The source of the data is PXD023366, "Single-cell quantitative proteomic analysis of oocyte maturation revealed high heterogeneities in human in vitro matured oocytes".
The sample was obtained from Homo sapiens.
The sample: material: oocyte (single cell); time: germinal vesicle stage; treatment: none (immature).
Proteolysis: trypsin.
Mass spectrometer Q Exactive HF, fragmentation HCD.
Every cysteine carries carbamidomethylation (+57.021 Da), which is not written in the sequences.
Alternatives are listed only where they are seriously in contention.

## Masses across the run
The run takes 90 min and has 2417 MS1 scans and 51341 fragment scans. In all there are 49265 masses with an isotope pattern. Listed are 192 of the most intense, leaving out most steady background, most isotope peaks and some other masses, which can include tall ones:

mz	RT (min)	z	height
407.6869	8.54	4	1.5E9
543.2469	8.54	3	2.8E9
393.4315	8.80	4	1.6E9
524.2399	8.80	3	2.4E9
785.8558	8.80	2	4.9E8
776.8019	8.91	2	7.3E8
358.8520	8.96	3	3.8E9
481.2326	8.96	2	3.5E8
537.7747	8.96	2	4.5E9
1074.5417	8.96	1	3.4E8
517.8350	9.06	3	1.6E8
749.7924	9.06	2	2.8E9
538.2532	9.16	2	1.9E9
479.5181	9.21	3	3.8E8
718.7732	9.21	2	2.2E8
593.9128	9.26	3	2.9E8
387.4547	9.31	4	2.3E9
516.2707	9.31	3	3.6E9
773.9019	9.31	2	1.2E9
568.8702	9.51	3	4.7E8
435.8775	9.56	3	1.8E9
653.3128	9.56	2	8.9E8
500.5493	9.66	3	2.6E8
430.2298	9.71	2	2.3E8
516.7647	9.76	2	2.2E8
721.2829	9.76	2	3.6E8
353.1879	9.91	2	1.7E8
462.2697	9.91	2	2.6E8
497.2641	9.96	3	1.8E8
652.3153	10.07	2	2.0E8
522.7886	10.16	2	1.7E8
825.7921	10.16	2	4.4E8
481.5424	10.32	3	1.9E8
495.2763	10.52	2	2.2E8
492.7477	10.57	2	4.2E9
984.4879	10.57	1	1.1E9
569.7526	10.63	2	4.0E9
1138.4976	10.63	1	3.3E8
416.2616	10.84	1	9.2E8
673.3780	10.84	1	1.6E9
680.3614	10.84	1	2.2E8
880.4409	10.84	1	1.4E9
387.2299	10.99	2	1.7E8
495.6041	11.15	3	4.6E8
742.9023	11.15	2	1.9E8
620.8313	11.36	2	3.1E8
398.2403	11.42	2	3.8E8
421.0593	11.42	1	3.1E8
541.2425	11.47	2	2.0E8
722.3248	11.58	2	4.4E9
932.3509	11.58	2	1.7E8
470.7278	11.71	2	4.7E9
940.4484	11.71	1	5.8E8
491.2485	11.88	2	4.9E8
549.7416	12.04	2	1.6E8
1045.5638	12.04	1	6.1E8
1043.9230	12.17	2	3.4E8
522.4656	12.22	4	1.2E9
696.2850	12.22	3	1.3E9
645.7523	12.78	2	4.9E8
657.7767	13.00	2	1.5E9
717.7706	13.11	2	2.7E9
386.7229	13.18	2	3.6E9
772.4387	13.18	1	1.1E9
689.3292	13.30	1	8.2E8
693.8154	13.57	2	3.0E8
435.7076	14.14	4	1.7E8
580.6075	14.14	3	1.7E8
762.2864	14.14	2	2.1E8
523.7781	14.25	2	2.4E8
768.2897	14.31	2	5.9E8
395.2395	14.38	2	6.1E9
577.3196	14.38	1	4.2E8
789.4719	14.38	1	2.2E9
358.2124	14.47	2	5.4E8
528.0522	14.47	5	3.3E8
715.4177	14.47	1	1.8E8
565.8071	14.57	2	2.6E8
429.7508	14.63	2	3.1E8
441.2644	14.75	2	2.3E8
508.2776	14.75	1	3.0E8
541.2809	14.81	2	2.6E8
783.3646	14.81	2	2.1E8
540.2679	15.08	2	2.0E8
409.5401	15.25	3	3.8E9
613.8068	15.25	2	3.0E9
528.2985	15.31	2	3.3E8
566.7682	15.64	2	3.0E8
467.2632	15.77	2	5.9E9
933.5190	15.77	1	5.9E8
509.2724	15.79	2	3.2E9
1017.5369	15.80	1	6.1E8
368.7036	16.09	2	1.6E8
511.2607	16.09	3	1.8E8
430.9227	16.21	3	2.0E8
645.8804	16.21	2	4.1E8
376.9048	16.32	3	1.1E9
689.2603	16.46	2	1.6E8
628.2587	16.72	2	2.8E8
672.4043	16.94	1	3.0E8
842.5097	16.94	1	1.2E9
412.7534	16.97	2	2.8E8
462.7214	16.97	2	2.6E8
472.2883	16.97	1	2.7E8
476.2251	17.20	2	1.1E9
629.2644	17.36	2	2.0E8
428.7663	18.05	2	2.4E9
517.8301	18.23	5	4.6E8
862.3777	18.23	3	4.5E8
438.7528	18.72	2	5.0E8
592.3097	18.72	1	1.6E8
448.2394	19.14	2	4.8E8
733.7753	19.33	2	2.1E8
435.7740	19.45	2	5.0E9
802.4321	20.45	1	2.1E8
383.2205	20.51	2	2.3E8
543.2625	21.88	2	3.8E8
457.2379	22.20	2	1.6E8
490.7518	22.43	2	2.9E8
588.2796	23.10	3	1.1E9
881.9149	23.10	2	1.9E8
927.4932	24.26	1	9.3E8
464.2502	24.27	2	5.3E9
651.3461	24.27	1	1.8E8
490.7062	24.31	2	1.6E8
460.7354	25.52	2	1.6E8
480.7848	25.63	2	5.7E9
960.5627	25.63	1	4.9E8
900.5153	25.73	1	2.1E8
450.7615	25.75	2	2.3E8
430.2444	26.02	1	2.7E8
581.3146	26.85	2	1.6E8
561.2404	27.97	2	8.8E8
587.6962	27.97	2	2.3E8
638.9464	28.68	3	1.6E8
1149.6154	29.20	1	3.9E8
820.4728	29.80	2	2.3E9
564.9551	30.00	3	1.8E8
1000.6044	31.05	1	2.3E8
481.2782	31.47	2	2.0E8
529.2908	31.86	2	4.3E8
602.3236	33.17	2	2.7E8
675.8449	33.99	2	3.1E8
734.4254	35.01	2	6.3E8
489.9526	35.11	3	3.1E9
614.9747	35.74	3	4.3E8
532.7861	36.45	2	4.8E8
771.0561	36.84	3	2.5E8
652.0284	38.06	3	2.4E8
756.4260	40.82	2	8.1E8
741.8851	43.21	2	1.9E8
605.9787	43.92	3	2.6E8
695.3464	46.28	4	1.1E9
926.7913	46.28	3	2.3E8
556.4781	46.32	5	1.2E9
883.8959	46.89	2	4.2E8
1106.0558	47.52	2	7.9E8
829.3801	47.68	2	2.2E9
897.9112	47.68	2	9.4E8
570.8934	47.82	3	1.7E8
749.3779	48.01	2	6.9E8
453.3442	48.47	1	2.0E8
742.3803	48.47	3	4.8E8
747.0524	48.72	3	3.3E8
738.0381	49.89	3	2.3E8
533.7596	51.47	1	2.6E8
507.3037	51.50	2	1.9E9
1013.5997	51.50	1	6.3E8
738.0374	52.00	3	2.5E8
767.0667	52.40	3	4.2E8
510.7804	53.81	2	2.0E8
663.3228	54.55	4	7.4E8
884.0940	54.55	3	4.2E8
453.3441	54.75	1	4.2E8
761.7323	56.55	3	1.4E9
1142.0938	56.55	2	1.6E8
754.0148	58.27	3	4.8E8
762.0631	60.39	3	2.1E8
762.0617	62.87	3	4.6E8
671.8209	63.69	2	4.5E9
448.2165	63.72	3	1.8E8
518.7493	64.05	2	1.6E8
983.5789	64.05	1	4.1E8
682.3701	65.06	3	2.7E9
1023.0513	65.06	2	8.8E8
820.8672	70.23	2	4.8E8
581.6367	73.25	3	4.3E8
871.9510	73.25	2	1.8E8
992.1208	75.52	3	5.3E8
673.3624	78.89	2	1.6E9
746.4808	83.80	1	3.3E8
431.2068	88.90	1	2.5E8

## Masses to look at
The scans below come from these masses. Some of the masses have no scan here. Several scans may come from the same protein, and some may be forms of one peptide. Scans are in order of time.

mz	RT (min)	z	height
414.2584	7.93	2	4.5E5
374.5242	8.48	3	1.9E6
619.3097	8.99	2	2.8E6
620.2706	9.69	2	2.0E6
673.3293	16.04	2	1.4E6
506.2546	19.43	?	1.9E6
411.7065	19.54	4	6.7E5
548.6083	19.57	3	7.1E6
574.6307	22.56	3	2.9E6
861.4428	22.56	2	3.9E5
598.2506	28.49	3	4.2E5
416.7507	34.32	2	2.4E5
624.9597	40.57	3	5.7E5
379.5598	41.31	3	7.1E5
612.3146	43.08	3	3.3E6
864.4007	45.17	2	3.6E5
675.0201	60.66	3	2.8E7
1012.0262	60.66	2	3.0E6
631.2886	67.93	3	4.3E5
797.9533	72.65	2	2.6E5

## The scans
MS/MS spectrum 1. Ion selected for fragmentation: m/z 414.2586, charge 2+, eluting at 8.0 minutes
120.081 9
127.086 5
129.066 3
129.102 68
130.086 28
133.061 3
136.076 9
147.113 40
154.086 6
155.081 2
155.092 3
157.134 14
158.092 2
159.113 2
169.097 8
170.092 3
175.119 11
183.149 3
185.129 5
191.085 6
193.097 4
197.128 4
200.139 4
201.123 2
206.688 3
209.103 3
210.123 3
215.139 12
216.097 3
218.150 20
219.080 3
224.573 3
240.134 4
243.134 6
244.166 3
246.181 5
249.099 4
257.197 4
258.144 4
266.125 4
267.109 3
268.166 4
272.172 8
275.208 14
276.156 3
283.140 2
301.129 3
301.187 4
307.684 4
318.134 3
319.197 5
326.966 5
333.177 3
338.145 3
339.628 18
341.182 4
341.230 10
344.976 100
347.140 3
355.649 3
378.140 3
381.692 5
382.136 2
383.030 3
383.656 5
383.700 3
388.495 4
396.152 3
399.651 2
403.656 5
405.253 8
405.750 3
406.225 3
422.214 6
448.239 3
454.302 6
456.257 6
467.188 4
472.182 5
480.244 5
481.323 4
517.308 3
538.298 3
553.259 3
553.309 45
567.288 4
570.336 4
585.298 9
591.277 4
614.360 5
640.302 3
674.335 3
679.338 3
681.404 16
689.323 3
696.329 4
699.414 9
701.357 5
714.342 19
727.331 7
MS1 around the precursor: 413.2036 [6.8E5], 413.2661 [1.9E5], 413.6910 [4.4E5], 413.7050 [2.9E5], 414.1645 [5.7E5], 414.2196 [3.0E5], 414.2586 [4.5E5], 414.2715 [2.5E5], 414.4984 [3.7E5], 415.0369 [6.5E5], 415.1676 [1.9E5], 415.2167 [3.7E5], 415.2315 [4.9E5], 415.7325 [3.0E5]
Explained peaks:
147.11 y1
275.21 y2
185.13 b2
341.23 b3
456.26 b4
553.31 b5
681.40 b6
129.10 y1-H2O
130.09 y1-NH3
257.20 y2-H2O
157.13 a2
405.25 parent-H2O(2+)
341.18 internal-DPK
Best candidate: ALRDPKK
Conf.: firm
Probable second peptide in the scan: M(ox)AQFDAK (2+, m/z 413.69): y2 218.15, b2 219.08, y3 333.18, b3 347.14, y4 480.24, y6 679.34

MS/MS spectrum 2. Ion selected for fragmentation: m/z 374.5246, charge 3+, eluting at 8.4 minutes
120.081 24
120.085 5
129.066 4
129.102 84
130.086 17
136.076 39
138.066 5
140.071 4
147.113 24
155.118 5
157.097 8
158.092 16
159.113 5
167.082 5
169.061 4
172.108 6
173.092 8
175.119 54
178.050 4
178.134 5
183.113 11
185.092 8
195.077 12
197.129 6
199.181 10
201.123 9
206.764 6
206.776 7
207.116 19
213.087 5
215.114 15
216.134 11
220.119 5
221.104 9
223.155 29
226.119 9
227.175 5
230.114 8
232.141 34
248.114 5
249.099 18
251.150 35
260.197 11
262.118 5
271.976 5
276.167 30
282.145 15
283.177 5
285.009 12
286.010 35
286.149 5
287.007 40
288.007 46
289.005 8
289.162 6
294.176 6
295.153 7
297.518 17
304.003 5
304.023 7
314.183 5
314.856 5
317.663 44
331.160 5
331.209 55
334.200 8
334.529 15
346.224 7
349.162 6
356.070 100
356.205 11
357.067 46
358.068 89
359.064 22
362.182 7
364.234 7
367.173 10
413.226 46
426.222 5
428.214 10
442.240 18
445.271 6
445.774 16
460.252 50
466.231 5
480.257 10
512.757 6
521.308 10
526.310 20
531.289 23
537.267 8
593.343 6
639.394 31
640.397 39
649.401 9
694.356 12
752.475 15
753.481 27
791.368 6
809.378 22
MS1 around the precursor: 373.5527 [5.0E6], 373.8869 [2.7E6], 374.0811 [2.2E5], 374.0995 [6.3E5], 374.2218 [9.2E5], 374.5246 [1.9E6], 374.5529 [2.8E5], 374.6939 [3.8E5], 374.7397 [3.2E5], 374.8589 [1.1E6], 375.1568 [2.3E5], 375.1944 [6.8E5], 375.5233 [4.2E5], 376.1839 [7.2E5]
Explained peaks:
175.12 y1
232.14 y2
331.21 y3
460.25 y4
531.29 y5
694.36 y6
809.38 y7
512.76 y9(2+)
185.09 b2
157.10 b3(2+)
428.21 b4
158.09 y1-NH3
215.11 y2-NH3
314.18 y3-NH3
442.24 y4-H2O
167.08 b2-H2O
331.16 internal-SKD
136.08 Y immonium
Best candidate: PSKDYAEVGR
Conf.: firm

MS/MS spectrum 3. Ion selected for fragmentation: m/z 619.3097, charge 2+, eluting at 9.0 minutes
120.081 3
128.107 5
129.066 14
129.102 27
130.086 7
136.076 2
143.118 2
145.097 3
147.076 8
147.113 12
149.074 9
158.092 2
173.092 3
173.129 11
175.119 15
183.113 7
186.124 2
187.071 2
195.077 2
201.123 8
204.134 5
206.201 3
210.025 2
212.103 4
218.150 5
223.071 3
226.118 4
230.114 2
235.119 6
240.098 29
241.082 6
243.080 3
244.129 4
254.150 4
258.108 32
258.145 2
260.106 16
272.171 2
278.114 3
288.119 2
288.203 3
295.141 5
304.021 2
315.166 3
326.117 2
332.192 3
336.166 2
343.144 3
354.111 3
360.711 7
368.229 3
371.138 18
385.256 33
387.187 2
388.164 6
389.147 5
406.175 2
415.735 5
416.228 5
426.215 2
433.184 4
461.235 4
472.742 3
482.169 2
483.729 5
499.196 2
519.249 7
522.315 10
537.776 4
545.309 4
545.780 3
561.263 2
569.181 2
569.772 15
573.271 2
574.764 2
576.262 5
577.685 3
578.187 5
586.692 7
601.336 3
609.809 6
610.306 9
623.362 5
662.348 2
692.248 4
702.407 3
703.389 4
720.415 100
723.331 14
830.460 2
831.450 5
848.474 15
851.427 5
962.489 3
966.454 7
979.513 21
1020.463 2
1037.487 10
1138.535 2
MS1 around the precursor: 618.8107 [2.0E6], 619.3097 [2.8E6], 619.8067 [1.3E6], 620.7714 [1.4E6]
Explained peaks:
147.11 y1
218.15 y2
332.19 y3
461.24 y4
576.26 y5
723.33 y6
851.43 y7
426.22 y7(2+)
966.45 y8
483.73 y8(2+)
1037.49 y9
519.25 y9(2+)
1138.54 y10
569.77 y10(2+)
201.12 b2
387.19 b4
258.15 b5(2+)
662.35 b6
1020.46 b9
129.10 y1-H2O
130.09 y1-NH3
315.17 y3-NH3
561.26 y10-NH3(2+)
183.11 b2-H2O
254.15 b3-H2O
173.13 a2
610.31 parent-H2O(2+)
288.12 internal-TAD
120.08 F immonium
Best candidate: VTADKFDENAK
Conf.: firm

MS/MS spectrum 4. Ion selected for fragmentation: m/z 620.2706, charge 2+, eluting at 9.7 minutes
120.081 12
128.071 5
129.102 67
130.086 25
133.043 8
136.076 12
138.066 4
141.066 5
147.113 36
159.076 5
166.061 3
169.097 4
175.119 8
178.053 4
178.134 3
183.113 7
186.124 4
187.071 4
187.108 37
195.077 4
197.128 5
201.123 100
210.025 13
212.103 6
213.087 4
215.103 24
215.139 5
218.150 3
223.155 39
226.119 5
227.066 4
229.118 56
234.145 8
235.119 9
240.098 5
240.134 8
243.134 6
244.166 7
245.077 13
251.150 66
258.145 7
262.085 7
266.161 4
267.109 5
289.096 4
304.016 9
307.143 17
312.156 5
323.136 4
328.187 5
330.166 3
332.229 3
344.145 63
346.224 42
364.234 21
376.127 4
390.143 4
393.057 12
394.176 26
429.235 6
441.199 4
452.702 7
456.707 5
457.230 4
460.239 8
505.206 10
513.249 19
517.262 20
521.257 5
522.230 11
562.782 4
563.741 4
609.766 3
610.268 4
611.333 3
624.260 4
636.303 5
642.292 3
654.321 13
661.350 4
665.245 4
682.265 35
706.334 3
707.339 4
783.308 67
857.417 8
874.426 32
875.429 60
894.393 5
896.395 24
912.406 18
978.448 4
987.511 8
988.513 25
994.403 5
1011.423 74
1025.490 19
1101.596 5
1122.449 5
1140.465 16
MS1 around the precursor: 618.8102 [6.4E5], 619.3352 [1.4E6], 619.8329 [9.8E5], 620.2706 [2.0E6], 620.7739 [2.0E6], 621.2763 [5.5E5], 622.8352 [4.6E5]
Explained peaks:
147.11 y1
307.14 y2
394.18 y3
522.23 y4
682.27 y5
783.31 y6
896.40 y7
1011.42 y8
1140.47 y9
229.12 b2
344.15 b3
457.23 b4
129.10 y1-H2O
130.09 y1-NH3
505.21 y4-NH3
994.40 y8-NH3
1122.45 y9-H2O
201.12 a2
429.24 a4
312.16 internal-DIT-H2O
330.17 internal-DIT
376.13 internal-CQS
390.14 internal-TCQ
133.04 C(cam) immonium
Best candidate: VEDITCQSCK
Conf.: firm
Probable second peptide in the scan: HLIPAANTGESK (2+, m/z 619.33): y2 234.15, b2 251.15, b3 364.23, y5 521.26, y7 706.33, y9 874.43, y10 987.51

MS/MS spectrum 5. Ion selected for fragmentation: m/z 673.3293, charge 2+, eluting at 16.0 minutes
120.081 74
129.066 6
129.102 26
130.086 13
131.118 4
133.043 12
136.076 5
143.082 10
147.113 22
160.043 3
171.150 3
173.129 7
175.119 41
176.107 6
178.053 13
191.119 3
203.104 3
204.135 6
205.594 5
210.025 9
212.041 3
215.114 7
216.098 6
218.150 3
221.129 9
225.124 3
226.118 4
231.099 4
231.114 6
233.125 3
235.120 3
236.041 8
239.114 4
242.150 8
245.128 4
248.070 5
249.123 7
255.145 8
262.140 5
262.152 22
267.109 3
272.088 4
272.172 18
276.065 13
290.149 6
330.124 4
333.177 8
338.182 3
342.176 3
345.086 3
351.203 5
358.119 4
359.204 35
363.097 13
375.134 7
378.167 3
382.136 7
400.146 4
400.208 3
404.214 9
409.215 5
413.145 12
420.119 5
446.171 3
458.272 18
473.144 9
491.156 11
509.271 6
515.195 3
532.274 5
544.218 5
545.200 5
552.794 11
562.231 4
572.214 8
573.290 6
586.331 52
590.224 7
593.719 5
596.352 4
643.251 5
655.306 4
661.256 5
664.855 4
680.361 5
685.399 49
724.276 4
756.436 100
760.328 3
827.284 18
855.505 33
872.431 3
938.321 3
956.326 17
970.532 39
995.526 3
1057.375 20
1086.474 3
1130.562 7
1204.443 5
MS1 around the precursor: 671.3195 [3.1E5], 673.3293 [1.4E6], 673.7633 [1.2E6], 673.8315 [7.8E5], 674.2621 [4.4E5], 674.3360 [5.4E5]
Explained peaks:
175.12 y1
272.17 y2
359.20 y3
458.27 y4
586.33 y5
685.40 y6
756.44 y7
855.51 y8
970.53 y9
1130.56 y10
129.07 b2
216.10 b3
491.16 b5
590.22 b6
661.26 b7
760.33 b8
255.15 y2-NH3
342.18 y3-NH3
358.12 b4-H2O
473.14 b5-H2O
572.21 b6-H2O
643.25 b7-H2O
562.23 a6
248.07 internal-SC
276.07 internal-CD
345.09 internal-SCD-H2O
363.10 internal-SCD
375.13 internal-CDV
420.12 internal-GSCD
446.17 internal-CDVA
133.04 C(cam) immonium
Best candidate: AGSCDVAVQVSPR
Conf.: firm

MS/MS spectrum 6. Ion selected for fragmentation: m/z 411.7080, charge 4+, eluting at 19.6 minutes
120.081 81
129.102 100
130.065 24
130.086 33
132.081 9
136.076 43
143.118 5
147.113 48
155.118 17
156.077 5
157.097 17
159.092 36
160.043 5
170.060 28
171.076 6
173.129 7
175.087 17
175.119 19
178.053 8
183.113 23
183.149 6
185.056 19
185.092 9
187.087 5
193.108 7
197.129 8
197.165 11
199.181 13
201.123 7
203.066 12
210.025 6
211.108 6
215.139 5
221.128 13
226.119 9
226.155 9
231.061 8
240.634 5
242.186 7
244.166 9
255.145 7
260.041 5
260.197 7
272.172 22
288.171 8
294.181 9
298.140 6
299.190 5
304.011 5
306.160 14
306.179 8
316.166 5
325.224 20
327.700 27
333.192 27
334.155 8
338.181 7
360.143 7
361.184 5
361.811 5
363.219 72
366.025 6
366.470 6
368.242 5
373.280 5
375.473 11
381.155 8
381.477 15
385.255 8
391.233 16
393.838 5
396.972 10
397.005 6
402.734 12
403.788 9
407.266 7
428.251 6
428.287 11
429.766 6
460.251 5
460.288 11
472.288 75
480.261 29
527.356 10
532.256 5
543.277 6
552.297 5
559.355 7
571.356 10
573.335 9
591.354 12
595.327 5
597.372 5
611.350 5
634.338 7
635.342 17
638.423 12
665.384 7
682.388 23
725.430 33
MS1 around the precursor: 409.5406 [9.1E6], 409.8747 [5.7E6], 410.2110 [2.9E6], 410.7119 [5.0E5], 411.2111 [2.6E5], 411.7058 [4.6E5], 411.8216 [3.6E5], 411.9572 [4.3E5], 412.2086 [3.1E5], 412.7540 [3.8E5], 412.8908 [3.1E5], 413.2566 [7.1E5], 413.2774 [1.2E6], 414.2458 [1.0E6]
Explained peaks:
147.11 y1
333.19 y2
480.26 y3
240.63 y3(2+)
242.19 b2
428.25 b4
543.28 b5
532.26 b9(2+)
129.10 y1-H2O
130.09 y1-NH3
316.17 y2-NH3
120.08 F immonium
136.08 Y immonium
159.09 W immonium
Best candidate: KIADDKYNDTFWK
Conf.: firm

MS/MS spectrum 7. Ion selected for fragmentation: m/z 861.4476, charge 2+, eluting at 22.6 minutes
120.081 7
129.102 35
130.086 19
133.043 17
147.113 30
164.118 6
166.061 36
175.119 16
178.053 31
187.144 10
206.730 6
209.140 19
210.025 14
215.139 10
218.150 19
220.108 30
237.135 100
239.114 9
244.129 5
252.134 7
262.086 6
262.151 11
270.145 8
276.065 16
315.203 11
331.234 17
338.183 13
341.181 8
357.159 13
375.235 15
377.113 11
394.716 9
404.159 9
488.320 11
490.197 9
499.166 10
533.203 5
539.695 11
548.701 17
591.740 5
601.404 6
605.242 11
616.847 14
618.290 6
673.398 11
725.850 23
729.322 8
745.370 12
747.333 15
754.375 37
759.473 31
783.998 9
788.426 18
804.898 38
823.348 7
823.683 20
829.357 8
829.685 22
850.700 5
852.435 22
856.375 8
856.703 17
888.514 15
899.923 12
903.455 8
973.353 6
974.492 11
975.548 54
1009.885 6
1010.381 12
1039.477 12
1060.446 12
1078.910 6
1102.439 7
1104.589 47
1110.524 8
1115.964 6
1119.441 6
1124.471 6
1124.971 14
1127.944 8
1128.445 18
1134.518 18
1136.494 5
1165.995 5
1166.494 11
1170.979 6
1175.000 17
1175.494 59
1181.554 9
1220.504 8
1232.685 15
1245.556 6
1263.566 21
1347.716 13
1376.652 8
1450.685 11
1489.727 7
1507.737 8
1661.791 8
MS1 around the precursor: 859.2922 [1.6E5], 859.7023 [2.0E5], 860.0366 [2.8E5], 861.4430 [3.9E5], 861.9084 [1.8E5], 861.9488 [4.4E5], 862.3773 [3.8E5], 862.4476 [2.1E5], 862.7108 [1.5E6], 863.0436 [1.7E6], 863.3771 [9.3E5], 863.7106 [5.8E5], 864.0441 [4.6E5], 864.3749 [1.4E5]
Explained peaks:
175.12 y1
262.15 y2
375.24 y3
488.32 y4
601.40 y5
759.47 y7
888.51 y8
975.55 y9
1104.59 y10
1232.69 y11
616.85 y11(2+)
1347.72 y12
1507.74 y13
754.38 y13(2+)
804.90 y14(2+)
215.14 b2
490.20 b4
618.29 b5
747.33 b6
1489.73 y13-H2O
745.37 y13-H2O(2+)
357.16 b3-H2O
729.32 b6-H2O
187.14 a2
852.44 parent-H2O(2+)
377.11 internal-TCD
404.16 internal-CDK
533.20 internal-CDKE
133.04 C(cam) immonium
Best candidate: ITCDKESEGTLLLSR
Conf.: good

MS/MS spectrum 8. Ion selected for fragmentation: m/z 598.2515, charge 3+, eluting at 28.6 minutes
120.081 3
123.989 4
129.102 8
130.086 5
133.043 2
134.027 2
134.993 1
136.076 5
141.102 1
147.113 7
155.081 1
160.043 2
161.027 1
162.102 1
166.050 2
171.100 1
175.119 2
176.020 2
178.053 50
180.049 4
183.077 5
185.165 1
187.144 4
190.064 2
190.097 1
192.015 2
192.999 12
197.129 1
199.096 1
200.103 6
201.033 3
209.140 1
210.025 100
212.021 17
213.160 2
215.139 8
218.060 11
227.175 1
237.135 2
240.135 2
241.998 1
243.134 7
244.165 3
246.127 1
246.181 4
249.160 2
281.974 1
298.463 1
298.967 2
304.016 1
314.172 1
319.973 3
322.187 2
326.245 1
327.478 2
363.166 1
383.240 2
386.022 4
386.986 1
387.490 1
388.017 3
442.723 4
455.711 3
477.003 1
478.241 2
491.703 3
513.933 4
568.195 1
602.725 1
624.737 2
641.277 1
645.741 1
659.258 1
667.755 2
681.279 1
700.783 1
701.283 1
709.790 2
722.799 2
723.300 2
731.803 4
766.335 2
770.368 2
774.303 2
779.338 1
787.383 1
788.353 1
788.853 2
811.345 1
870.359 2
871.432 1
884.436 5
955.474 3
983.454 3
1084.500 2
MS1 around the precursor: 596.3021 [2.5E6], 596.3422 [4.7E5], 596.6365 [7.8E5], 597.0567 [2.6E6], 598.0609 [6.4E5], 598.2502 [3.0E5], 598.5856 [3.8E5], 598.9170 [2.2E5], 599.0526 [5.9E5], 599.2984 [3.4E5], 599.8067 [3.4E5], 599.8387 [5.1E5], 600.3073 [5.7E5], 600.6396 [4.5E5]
Explained peaks:
147.11 y1
811.35 y7
568.20 y11(2+)
624.74 y12(2+)
681.28 y13(2+)
731.80 y14(2+)
218.06 b2
129.10 y1-H2O
130.09 y1-NH3
722.80 y14-H2O(2+)
779.34 y15-H2O(2+)
190.06 a2
133.04 C(cam) immonium
723.30 y14-H2O(2+) iso1
Best candidate: GCITIIGGGDTATCCAK and a calcium ion in place of two protons (+37.947 Da), position not fixed by the fragments
Conf.: tentative

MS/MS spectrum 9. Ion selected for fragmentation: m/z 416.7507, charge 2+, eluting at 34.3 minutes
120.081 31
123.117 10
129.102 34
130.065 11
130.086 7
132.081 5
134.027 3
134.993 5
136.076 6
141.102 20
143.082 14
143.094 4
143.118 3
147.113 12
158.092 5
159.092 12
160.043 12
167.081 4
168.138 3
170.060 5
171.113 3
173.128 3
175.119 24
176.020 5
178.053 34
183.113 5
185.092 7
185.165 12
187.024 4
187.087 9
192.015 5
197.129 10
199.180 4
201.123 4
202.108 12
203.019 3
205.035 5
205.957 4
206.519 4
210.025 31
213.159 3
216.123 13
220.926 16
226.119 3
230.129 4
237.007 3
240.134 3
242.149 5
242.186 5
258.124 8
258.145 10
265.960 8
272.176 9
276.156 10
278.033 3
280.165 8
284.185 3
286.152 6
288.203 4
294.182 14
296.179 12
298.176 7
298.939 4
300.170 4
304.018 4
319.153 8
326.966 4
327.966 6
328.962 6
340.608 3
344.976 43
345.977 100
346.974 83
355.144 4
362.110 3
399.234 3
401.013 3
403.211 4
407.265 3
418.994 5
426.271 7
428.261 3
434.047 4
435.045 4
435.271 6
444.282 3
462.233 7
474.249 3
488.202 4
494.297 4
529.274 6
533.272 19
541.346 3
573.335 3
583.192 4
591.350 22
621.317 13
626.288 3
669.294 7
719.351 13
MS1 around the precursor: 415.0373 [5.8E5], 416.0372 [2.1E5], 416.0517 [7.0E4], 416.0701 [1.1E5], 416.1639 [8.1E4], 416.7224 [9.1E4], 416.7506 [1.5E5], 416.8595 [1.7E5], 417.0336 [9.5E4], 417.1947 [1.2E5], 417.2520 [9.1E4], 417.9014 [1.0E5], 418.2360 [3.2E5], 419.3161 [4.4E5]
Explained peaks:
294.18 y2
407.27 y3
494.30 y4
591.35 y5
296.18 y5(2+)
143.08 b2
242.15 b3
573.34 y5-H2O
120.08 F immonium
Best candidate: AAVPSIKF
Conf.: fair

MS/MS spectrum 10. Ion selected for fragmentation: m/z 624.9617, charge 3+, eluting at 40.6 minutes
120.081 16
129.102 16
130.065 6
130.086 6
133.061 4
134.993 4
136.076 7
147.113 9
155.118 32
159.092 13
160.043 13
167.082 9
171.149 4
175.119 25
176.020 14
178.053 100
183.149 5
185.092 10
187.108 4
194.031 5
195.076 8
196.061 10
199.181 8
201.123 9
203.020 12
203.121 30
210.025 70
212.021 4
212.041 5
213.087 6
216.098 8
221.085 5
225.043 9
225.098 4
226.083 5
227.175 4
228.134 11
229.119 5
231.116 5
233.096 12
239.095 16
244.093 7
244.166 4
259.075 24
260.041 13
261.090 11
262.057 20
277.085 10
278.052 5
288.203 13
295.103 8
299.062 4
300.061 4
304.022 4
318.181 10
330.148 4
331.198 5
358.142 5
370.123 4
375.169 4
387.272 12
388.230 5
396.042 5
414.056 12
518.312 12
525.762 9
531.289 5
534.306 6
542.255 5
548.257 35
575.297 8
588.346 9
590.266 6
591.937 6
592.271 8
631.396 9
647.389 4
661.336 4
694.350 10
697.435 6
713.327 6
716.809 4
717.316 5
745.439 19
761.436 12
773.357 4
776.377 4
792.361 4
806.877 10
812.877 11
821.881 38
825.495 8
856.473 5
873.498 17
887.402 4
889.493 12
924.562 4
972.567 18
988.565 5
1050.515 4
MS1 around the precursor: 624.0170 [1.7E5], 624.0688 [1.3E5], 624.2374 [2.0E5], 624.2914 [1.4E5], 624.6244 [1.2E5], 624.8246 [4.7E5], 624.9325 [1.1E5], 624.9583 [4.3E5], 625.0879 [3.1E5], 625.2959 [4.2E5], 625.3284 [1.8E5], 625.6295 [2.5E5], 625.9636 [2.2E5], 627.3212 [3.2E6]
Explained peaks:
175.12 y1
531.29 y5
694.35 y6
716.81 y12(2+)
773.36 y13(2+)
821.88 y14(2+)
548.26 y14(3+)
887.40 y15(2+)
591.94 y15(3+)
231.12 b2
590.27 b10(2+)
812.88 y14-H2O(2+)
203.12 a2
136.08 Y immonium
592.27 y15(3+) iso1
717.32 y12(2+) iso1
Best candidate: VMPICLPSKDYAEVGR + a calcium ion in place of two protons (+37.947 Da) (site open)
Conf.: tentative

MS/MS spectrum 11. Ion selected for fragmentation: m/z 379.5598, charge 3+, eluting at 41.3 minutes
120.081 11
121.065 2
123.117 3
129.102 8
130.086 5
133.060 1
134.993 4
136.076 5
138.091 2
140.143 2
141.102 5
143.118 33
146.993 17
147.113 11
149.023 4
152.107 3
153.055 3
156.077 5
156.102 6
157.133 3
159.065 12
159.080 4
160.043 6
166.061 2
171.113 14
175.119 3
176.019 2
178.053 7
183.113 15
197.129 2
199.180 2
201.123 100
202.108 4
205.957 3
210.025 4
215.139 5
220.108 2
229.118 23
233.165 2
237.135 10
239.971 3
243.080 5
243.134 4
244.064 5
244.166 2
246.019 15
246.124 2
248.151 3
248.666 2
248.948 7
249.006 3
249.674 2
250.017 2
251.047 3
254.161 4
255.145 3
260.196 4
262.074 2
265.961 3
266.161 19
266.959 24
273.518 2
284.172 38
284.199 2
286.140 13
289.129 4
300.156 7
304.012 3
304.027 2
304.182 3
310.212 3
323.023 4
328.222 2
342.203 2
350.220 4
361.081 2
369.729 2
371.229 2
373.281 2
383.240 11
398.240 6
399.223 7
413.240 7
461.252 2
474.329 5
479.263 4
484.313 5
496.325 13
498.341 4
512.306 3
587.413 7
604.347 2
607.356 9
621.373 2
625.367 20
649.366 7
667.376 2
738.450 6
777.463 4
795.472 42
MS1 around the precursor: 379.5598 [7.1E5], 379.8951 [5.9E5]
Explained peaks:
147.11 y1
284.17 y2
383.24 y3
496.33 y4
248.67 y4(2+)
625.37 y5
738.45 y6
369.73 y6(2+)
795.47 y7
398.24 y7(2+)
229.12 b2
342.20 b3
399.22 b4
512.31 b5
129.10 y1-H2O
130.09 y1-NH3
266.16 y2-H2O
607.36 y5-H2O
304.18 y5-H2O(2+)
777.46 y7-H2O
201.12 a2
371.23 a4
484.31 a5
143.12 internal-IG-CO
171.11 internal-IG
215.14 internal-LE-CO
237.14 internal-VH
243.13 internal-LE
284.20 internal-IGL
286.14 internal-DIG
300.16 internal-GLE
350.22 internal-LVH
413.24 internal-IGLE
479.26 internal-ELVH
Best candidate: LDIGLELVHK
Conf.: firm

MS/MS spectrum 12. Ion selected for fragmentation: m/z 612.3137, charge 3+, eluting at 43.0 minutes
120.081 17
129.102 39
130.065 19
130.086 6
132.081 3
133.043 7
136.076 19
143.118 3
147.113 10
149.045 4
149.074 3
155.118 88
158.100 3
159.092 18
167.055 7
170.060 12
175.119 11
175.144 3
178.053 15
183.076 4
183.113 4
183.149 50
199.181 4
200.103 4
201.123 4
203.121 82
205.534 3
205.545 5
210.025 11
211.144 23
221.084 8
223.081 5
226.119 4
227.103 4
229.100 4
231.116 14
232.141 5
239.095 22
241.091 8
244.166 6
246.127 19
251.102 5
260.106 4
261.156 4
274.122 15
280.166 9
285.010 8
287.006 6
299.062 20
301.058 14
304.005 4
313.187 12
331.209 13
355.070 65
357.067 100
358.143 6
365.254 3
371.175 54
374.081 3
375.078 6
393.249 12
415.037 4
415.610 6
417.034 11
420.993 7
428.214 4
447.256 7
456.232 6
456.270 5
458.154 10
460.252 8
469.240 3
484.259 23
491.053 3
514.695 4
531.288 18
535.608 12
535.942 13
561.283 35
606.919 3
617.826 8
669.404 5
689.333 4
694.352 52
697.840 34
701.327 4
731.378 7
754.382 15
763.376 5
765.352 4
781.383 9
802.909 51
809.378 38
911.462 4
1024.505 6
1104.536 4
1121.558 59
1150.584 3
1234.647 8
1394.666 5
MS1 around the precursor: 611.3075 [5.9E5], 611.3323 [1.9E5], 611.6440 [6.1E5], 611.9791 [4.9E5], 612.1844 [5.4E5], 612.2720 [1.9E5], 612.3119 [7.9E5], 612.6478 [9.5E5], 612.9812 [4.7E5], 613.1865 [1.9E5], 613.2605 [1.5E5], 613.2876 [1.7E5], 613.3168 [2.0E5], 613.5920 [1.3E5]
Relative to scan 2, this peptide measures about 713.37 Da heavier. Recurring here: that scan's y1, y2, y3, y4, y5, y6 and y7.
Explained peaks:
175.12 y1
232.14 y2
331.21 y3
460.25 y4
531.29 y5
694.35 y6
809.38 y7
469.24 y8(2+)
1024.51 y9
1121.56 y10
561.28 y10(2+)
1234.65 y11
617.83 y11(2+)
1394.67 y12
697.84 y12(2+)
754.38 y13(2+)
802.91 y14(2+)
535.61 y14(3+)
231.12 b2
1104.54 y10-NH3
689.33 y12-NH3(2+)
203.12 a2
313.19 internal-PSK
371.18 internal-PIC
428.21 internal-PSKD
484.26 internal-PICL
133.04 C(cam) immonium
136.08 Y immonium
535.94 y14(3+) iso1
Best candidate: VMPICLPSKDYAEVGR
Conf.: firm

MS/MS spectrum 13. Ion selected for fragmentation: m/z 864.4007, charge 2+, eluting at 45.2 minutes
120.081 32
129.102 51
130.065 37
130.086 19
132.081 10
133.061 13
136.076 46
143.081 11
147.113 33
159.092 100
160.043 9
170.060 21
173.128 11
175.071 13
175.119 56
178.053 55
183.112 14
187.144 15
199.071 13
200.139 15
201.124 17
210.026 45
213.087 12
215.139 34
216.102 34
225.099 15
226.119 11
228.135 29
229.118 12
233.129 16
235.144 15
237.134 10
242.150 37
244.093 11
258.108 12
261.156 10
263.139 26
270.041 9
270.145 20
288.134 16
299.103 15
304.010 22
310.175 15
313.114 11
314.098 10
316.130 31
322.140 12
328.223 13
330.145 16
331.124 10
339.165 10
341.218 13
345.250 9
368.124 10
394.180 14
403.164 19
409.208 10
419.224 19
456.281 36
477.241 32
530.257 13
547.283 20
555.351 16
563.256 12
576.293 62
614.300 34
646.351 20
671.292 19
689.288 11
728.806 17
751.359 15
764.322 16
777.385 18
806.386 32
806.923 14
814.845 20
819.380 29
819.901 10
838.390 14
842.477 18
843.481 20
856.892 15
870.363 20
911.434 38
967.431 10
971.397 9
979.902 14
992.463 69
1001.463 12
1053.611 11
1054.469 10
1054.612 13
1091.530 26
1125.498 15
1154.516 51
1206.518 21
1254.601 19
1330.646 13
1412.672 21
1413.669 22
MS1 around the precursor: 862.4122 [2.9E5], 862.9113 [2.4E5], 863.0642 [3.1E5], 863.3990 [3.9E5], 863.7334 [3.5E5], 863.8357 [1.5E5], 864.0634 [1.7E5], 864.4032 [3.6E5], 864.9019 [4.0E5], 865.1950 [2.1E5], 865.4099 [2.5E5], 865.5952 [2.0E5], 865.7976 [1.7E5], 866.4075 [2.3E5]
Explained peaks:
147.11 y1
261.16 y2
419.22 y4
547.28 y5
646.35 y6
806.39 y7
992.46 y8
1091.53 y9
1254.60 y10
1412.67 y12
316.13 b2
403.16 b3
129.10 y1-H2O
130.09 y1-NH3
530.26 y5-NH3
288.13 a2
322.14 internal-SAY
136.08 Y immonium
159.09 W immonium
1413.67 y12 iso1
Best candidate: WESAYVWCVQGTNK
Conf.: firm

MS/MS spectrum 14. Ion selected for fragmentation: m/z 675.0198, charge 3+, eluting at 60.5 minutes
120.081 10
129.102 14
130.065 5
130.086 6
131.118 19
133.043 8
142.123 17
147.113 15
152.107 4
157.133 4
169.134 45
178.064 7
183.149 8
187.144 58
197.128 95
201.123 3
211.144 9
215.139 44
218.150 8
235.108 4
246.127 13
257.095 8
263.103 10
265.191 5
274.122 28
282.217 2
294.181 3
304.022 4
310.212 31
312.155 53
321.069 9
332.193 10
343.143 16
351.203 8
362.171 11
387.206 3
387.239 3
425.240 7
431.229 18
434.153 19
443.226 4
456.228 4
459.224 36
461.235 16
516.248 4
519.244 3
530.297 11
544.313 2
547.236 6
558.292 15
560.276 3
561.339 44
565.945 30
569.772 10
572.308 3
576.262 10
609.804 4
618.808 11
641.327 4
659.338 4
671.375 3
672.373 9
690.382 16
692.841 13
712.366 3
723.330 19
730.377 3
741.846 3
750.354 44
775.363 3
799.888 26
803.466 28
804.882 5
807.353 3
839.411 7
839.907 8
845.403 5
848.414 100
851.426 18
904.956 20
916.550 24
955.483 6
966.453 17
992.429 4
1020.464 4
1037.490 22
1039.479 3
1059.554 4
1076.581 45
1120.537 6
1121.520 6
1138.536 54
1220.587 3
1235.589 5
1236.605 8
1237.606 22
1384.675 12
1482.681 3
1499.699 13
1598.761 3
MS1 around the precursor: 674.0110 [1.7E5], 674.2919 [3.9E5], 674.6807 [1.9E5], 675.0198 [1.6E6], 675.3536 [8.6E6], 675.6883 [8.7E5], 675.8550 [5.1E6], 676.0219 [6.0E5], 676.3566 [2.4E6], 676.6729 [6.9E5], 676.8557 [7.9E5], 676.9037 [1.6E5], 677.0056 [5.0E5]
Relative to scan 3, this peptide measures about 785.43 Da heavier. Recurring here: that scan's y5, y6, y7, y8, y9, y9(2+), y10 and y10(2+).
Explained peaks:
147.11 y1
218.15 y2
332.19 y3
461.24 y4
576.26 y5
723.33 y6
362.17 y6(2+)
851.43 y7
966.45 y8
1037.49 y9
519.24 y9(2+)
1138.54 y10
569.77 y10(2+)
1237.61 y11
1384.68 y12
692.84 y12(2+)
1499.70 y13
750.35 y13(2+)
1598.76 y14
799.89 y14(2+)
848.41 y15(2+)
565.95 y15(3+)
904.96 y16(2+)
955.48 y17(2+)
215.14 b2
129.10 y1-H2O
130.09 y1-NH3
201.12 y2-NH3
443.23 y4-H2O
1020.46 y9-NH3
1121.52 y10-NH3
1220.59 y11-NH3
1482.68 y13-NH3
741.85 y13-NH3(2+)
839.41 y15-H2O(2+)
839.91 y15-NH3(2+)
197.13 b2-H2O
310.21 b3-H2O
187.14 a2
183.15 internal-LP-CO
211.14 internal-LP
235.11 internal-DF-CO
263.10 internal-DF
312.16 internal-PVD
425.24 internal-LPVD
459.22 internal-PVDF
558.29 internal-PVDFV
659.34 internal-PVDFVT
120.08 F immonium
Best candidate: ITLPVDFVTADKFDENAK
Conf.: firm
Probable second peptide in the scan: ICCLLEPLGFK (2+, m/z 675.35): b2 274.12, y2 294.18, y3 351.20, b3 434.15, b4 547.24, y5 561.34, y6 690.38, y7 803.47, y8 916.55, y9 1076.58, y10 1236.61

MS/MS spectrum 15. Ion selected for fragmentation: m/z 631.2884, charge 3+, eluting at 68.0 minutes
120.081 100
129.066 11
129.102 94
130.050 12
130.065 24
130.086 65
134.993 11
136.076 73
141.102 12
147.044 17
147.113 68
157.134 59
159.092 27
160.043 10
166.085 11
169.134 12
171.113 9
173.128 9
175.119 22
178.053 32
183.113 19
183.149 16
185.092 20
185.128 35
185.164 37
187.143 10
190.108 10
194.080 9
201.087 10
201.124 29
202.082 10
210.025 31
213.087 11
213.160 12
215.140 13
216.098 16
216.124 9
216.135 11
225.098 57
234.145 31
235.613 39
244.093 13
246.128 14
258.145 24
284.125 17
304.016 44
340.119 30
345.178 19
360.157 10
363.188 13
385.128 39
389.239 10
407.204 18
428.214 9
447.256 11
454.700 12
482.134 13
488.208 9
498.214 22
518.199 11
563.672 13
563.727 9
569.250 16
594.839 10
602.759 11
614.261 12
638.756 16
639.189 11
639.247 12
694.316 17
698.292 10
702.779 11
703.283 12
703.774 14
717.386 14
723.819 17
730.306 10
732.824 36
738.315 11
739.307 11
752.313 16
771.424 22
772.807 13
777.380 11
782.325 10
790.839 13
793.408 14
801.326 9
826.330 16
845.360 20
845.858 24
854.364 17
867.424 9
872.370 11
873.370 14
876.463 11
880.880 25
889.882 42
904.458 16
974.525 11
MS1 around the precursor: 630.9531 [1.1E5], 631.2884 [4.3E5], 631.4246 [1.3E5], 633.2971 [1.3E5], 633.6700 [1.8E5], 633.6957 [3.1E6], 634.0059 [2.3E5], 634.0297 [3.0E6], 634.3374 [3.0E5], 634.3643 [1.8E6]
Explained peaks: -
Best candidate: none found

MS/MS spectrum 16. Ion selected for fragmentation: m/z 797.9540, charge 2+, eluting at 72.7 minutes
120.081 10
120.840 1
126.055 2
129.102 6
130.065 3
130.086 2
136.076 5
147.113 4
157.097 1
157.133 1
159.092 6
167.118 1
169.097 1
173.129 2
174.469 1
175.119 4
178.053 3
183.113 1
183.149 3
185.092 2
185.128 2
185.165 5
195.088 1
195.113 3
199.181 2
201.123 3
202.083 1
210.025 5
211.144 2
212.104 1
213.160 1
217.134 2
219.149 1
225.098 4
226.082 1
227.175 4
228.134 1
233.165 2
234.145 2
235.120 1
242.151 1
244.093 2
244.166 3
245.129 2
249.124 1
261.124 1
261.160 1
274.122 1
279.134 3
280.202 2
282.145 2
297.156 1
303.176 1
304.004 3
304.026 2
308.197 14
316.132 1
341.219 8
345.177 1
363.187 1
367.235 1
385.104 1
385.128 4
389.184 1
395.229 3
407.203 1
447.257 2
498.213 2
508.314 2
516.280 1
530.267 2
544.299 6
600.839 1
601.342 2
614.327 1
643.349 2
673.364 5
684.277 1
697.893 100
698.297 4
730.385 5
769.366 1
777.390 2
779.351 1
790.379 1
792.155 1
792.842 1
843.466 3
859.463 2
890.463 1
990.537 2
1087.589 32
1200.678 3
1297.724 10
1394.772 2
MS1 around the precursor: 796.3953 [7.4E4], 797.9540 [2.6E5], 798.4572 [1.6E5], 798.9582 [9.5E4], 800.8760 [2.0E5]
Explained peaks:
175.12 y1
530.27 y6
643.35 y7
730.39 y8
843.47 y9
990.54 y10
1087.59 y11
544.30 y11(2+)
1200.68 y12
600.84 y12(2+)
1297.72 y13
1394.77 y14
697.89 y14(2+)
201.12 b2
395.23 b4
508.31 b5
183.11 b2-H2O
173.13 a2
367.24 a4
157.10 internal-SP-CO
167.12 internal-PP-CO
183.15 internal-PL-CO
185.09 internal-SP
195.11 internal-PP
202.08 internal-SGG
211.14 internal-PL
212.10 internal-GGP
217.13 internal-PF-CO
233.17 internal-FL-CO
245.13 internal-PF
261.16 internal-FL
282.15 internal-SPP
308.20 internal-PPL
345.18 internal-SLSG
120.08 F immonium
601.34 y12(2+) iso1
Best candidate: ISPPLPFLSLSGGGPR
Conf.: firm

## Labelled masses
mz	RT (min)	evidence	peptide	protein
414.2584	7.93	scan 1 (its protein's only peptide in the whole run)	ALRDPKK	HSD3B2 (rests on one peptide)
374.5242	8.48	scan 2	PSKDYAEVGR	HP
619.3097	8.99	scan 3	VTADKFDENAK	PGK1
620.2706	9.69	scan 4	VEDITCQSCK	ZAR1
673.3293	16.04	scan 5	AGSCDVAVQVSPR	ZAR1
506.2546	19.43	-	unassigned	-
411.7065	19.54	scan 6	KIADDKYNDTFWK	HSP90B1
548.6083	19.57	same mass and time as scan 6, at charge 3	KIADDKYNDTFWK	HSP90B1
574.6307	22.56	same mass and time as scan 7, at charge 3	ITCDKESEGTLLLSR	TDRKH
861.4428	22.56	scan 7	ITCDKESEGTLLLSR	TDRKH
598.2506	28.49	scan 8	GCITIIGGGDTATCCAK + a calcium ion in place of two protons (+37.947 Da) (site open) (only a guess)	PGK1, if the peptide is right
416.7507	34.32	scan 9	AAVPSIKF (uncertain)	PGK1, if the peptide is right
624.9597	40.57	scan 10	VMPICLPSKDYAEVGR and a calcium ion in place of two protons (+37.947 Da), position not fixed by the fragments (only a guess)	HP, if the peptide is right
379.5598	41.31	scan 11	LDIGLELVHK	TDRKH
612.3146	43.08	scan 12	VMPICLPSKDYAEVGR	HP
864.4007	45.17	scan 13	WESAYVWCVQGTNK	ZAR1
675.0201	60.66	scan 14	ITLPVDFVTADKFDENAK	PGK1
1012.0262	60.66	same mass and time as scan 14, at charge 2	ITLPVDFVTADKFDENAK	PGK1
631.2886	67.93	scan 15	unassigned	-
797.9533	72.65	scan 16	ISPPLPFLSLSGGGPR	CPEB1

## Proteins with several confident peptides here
- Scans 2 and 12: 2 peptides of Haptoglobin (HP, P00738). These scans cover residues 262-277 of its 406 residues. Scan 10 may belong here too.
- Scans 3 and 14: 2 peptides of Phosphoglycerate kinase 1 (PGK1, P00558). These scans cover residues 280-297 of its 417 residues. Scans 8 and 9 may belong here too.
- Scans 4, 5 and 13: 3 peptides of Zygote arrest protein 1 (ZAR1, Q86SH2). These scans cover residues 101-113, 339-352 and 371-380 of its 424 residues.
- Scans 7 and 11: 2 peptides of Tudor and KH domain-containing protein (TDRKH, Q9Y2W6). These scans cover residues 158-172 and 480-489 of its 561 residues.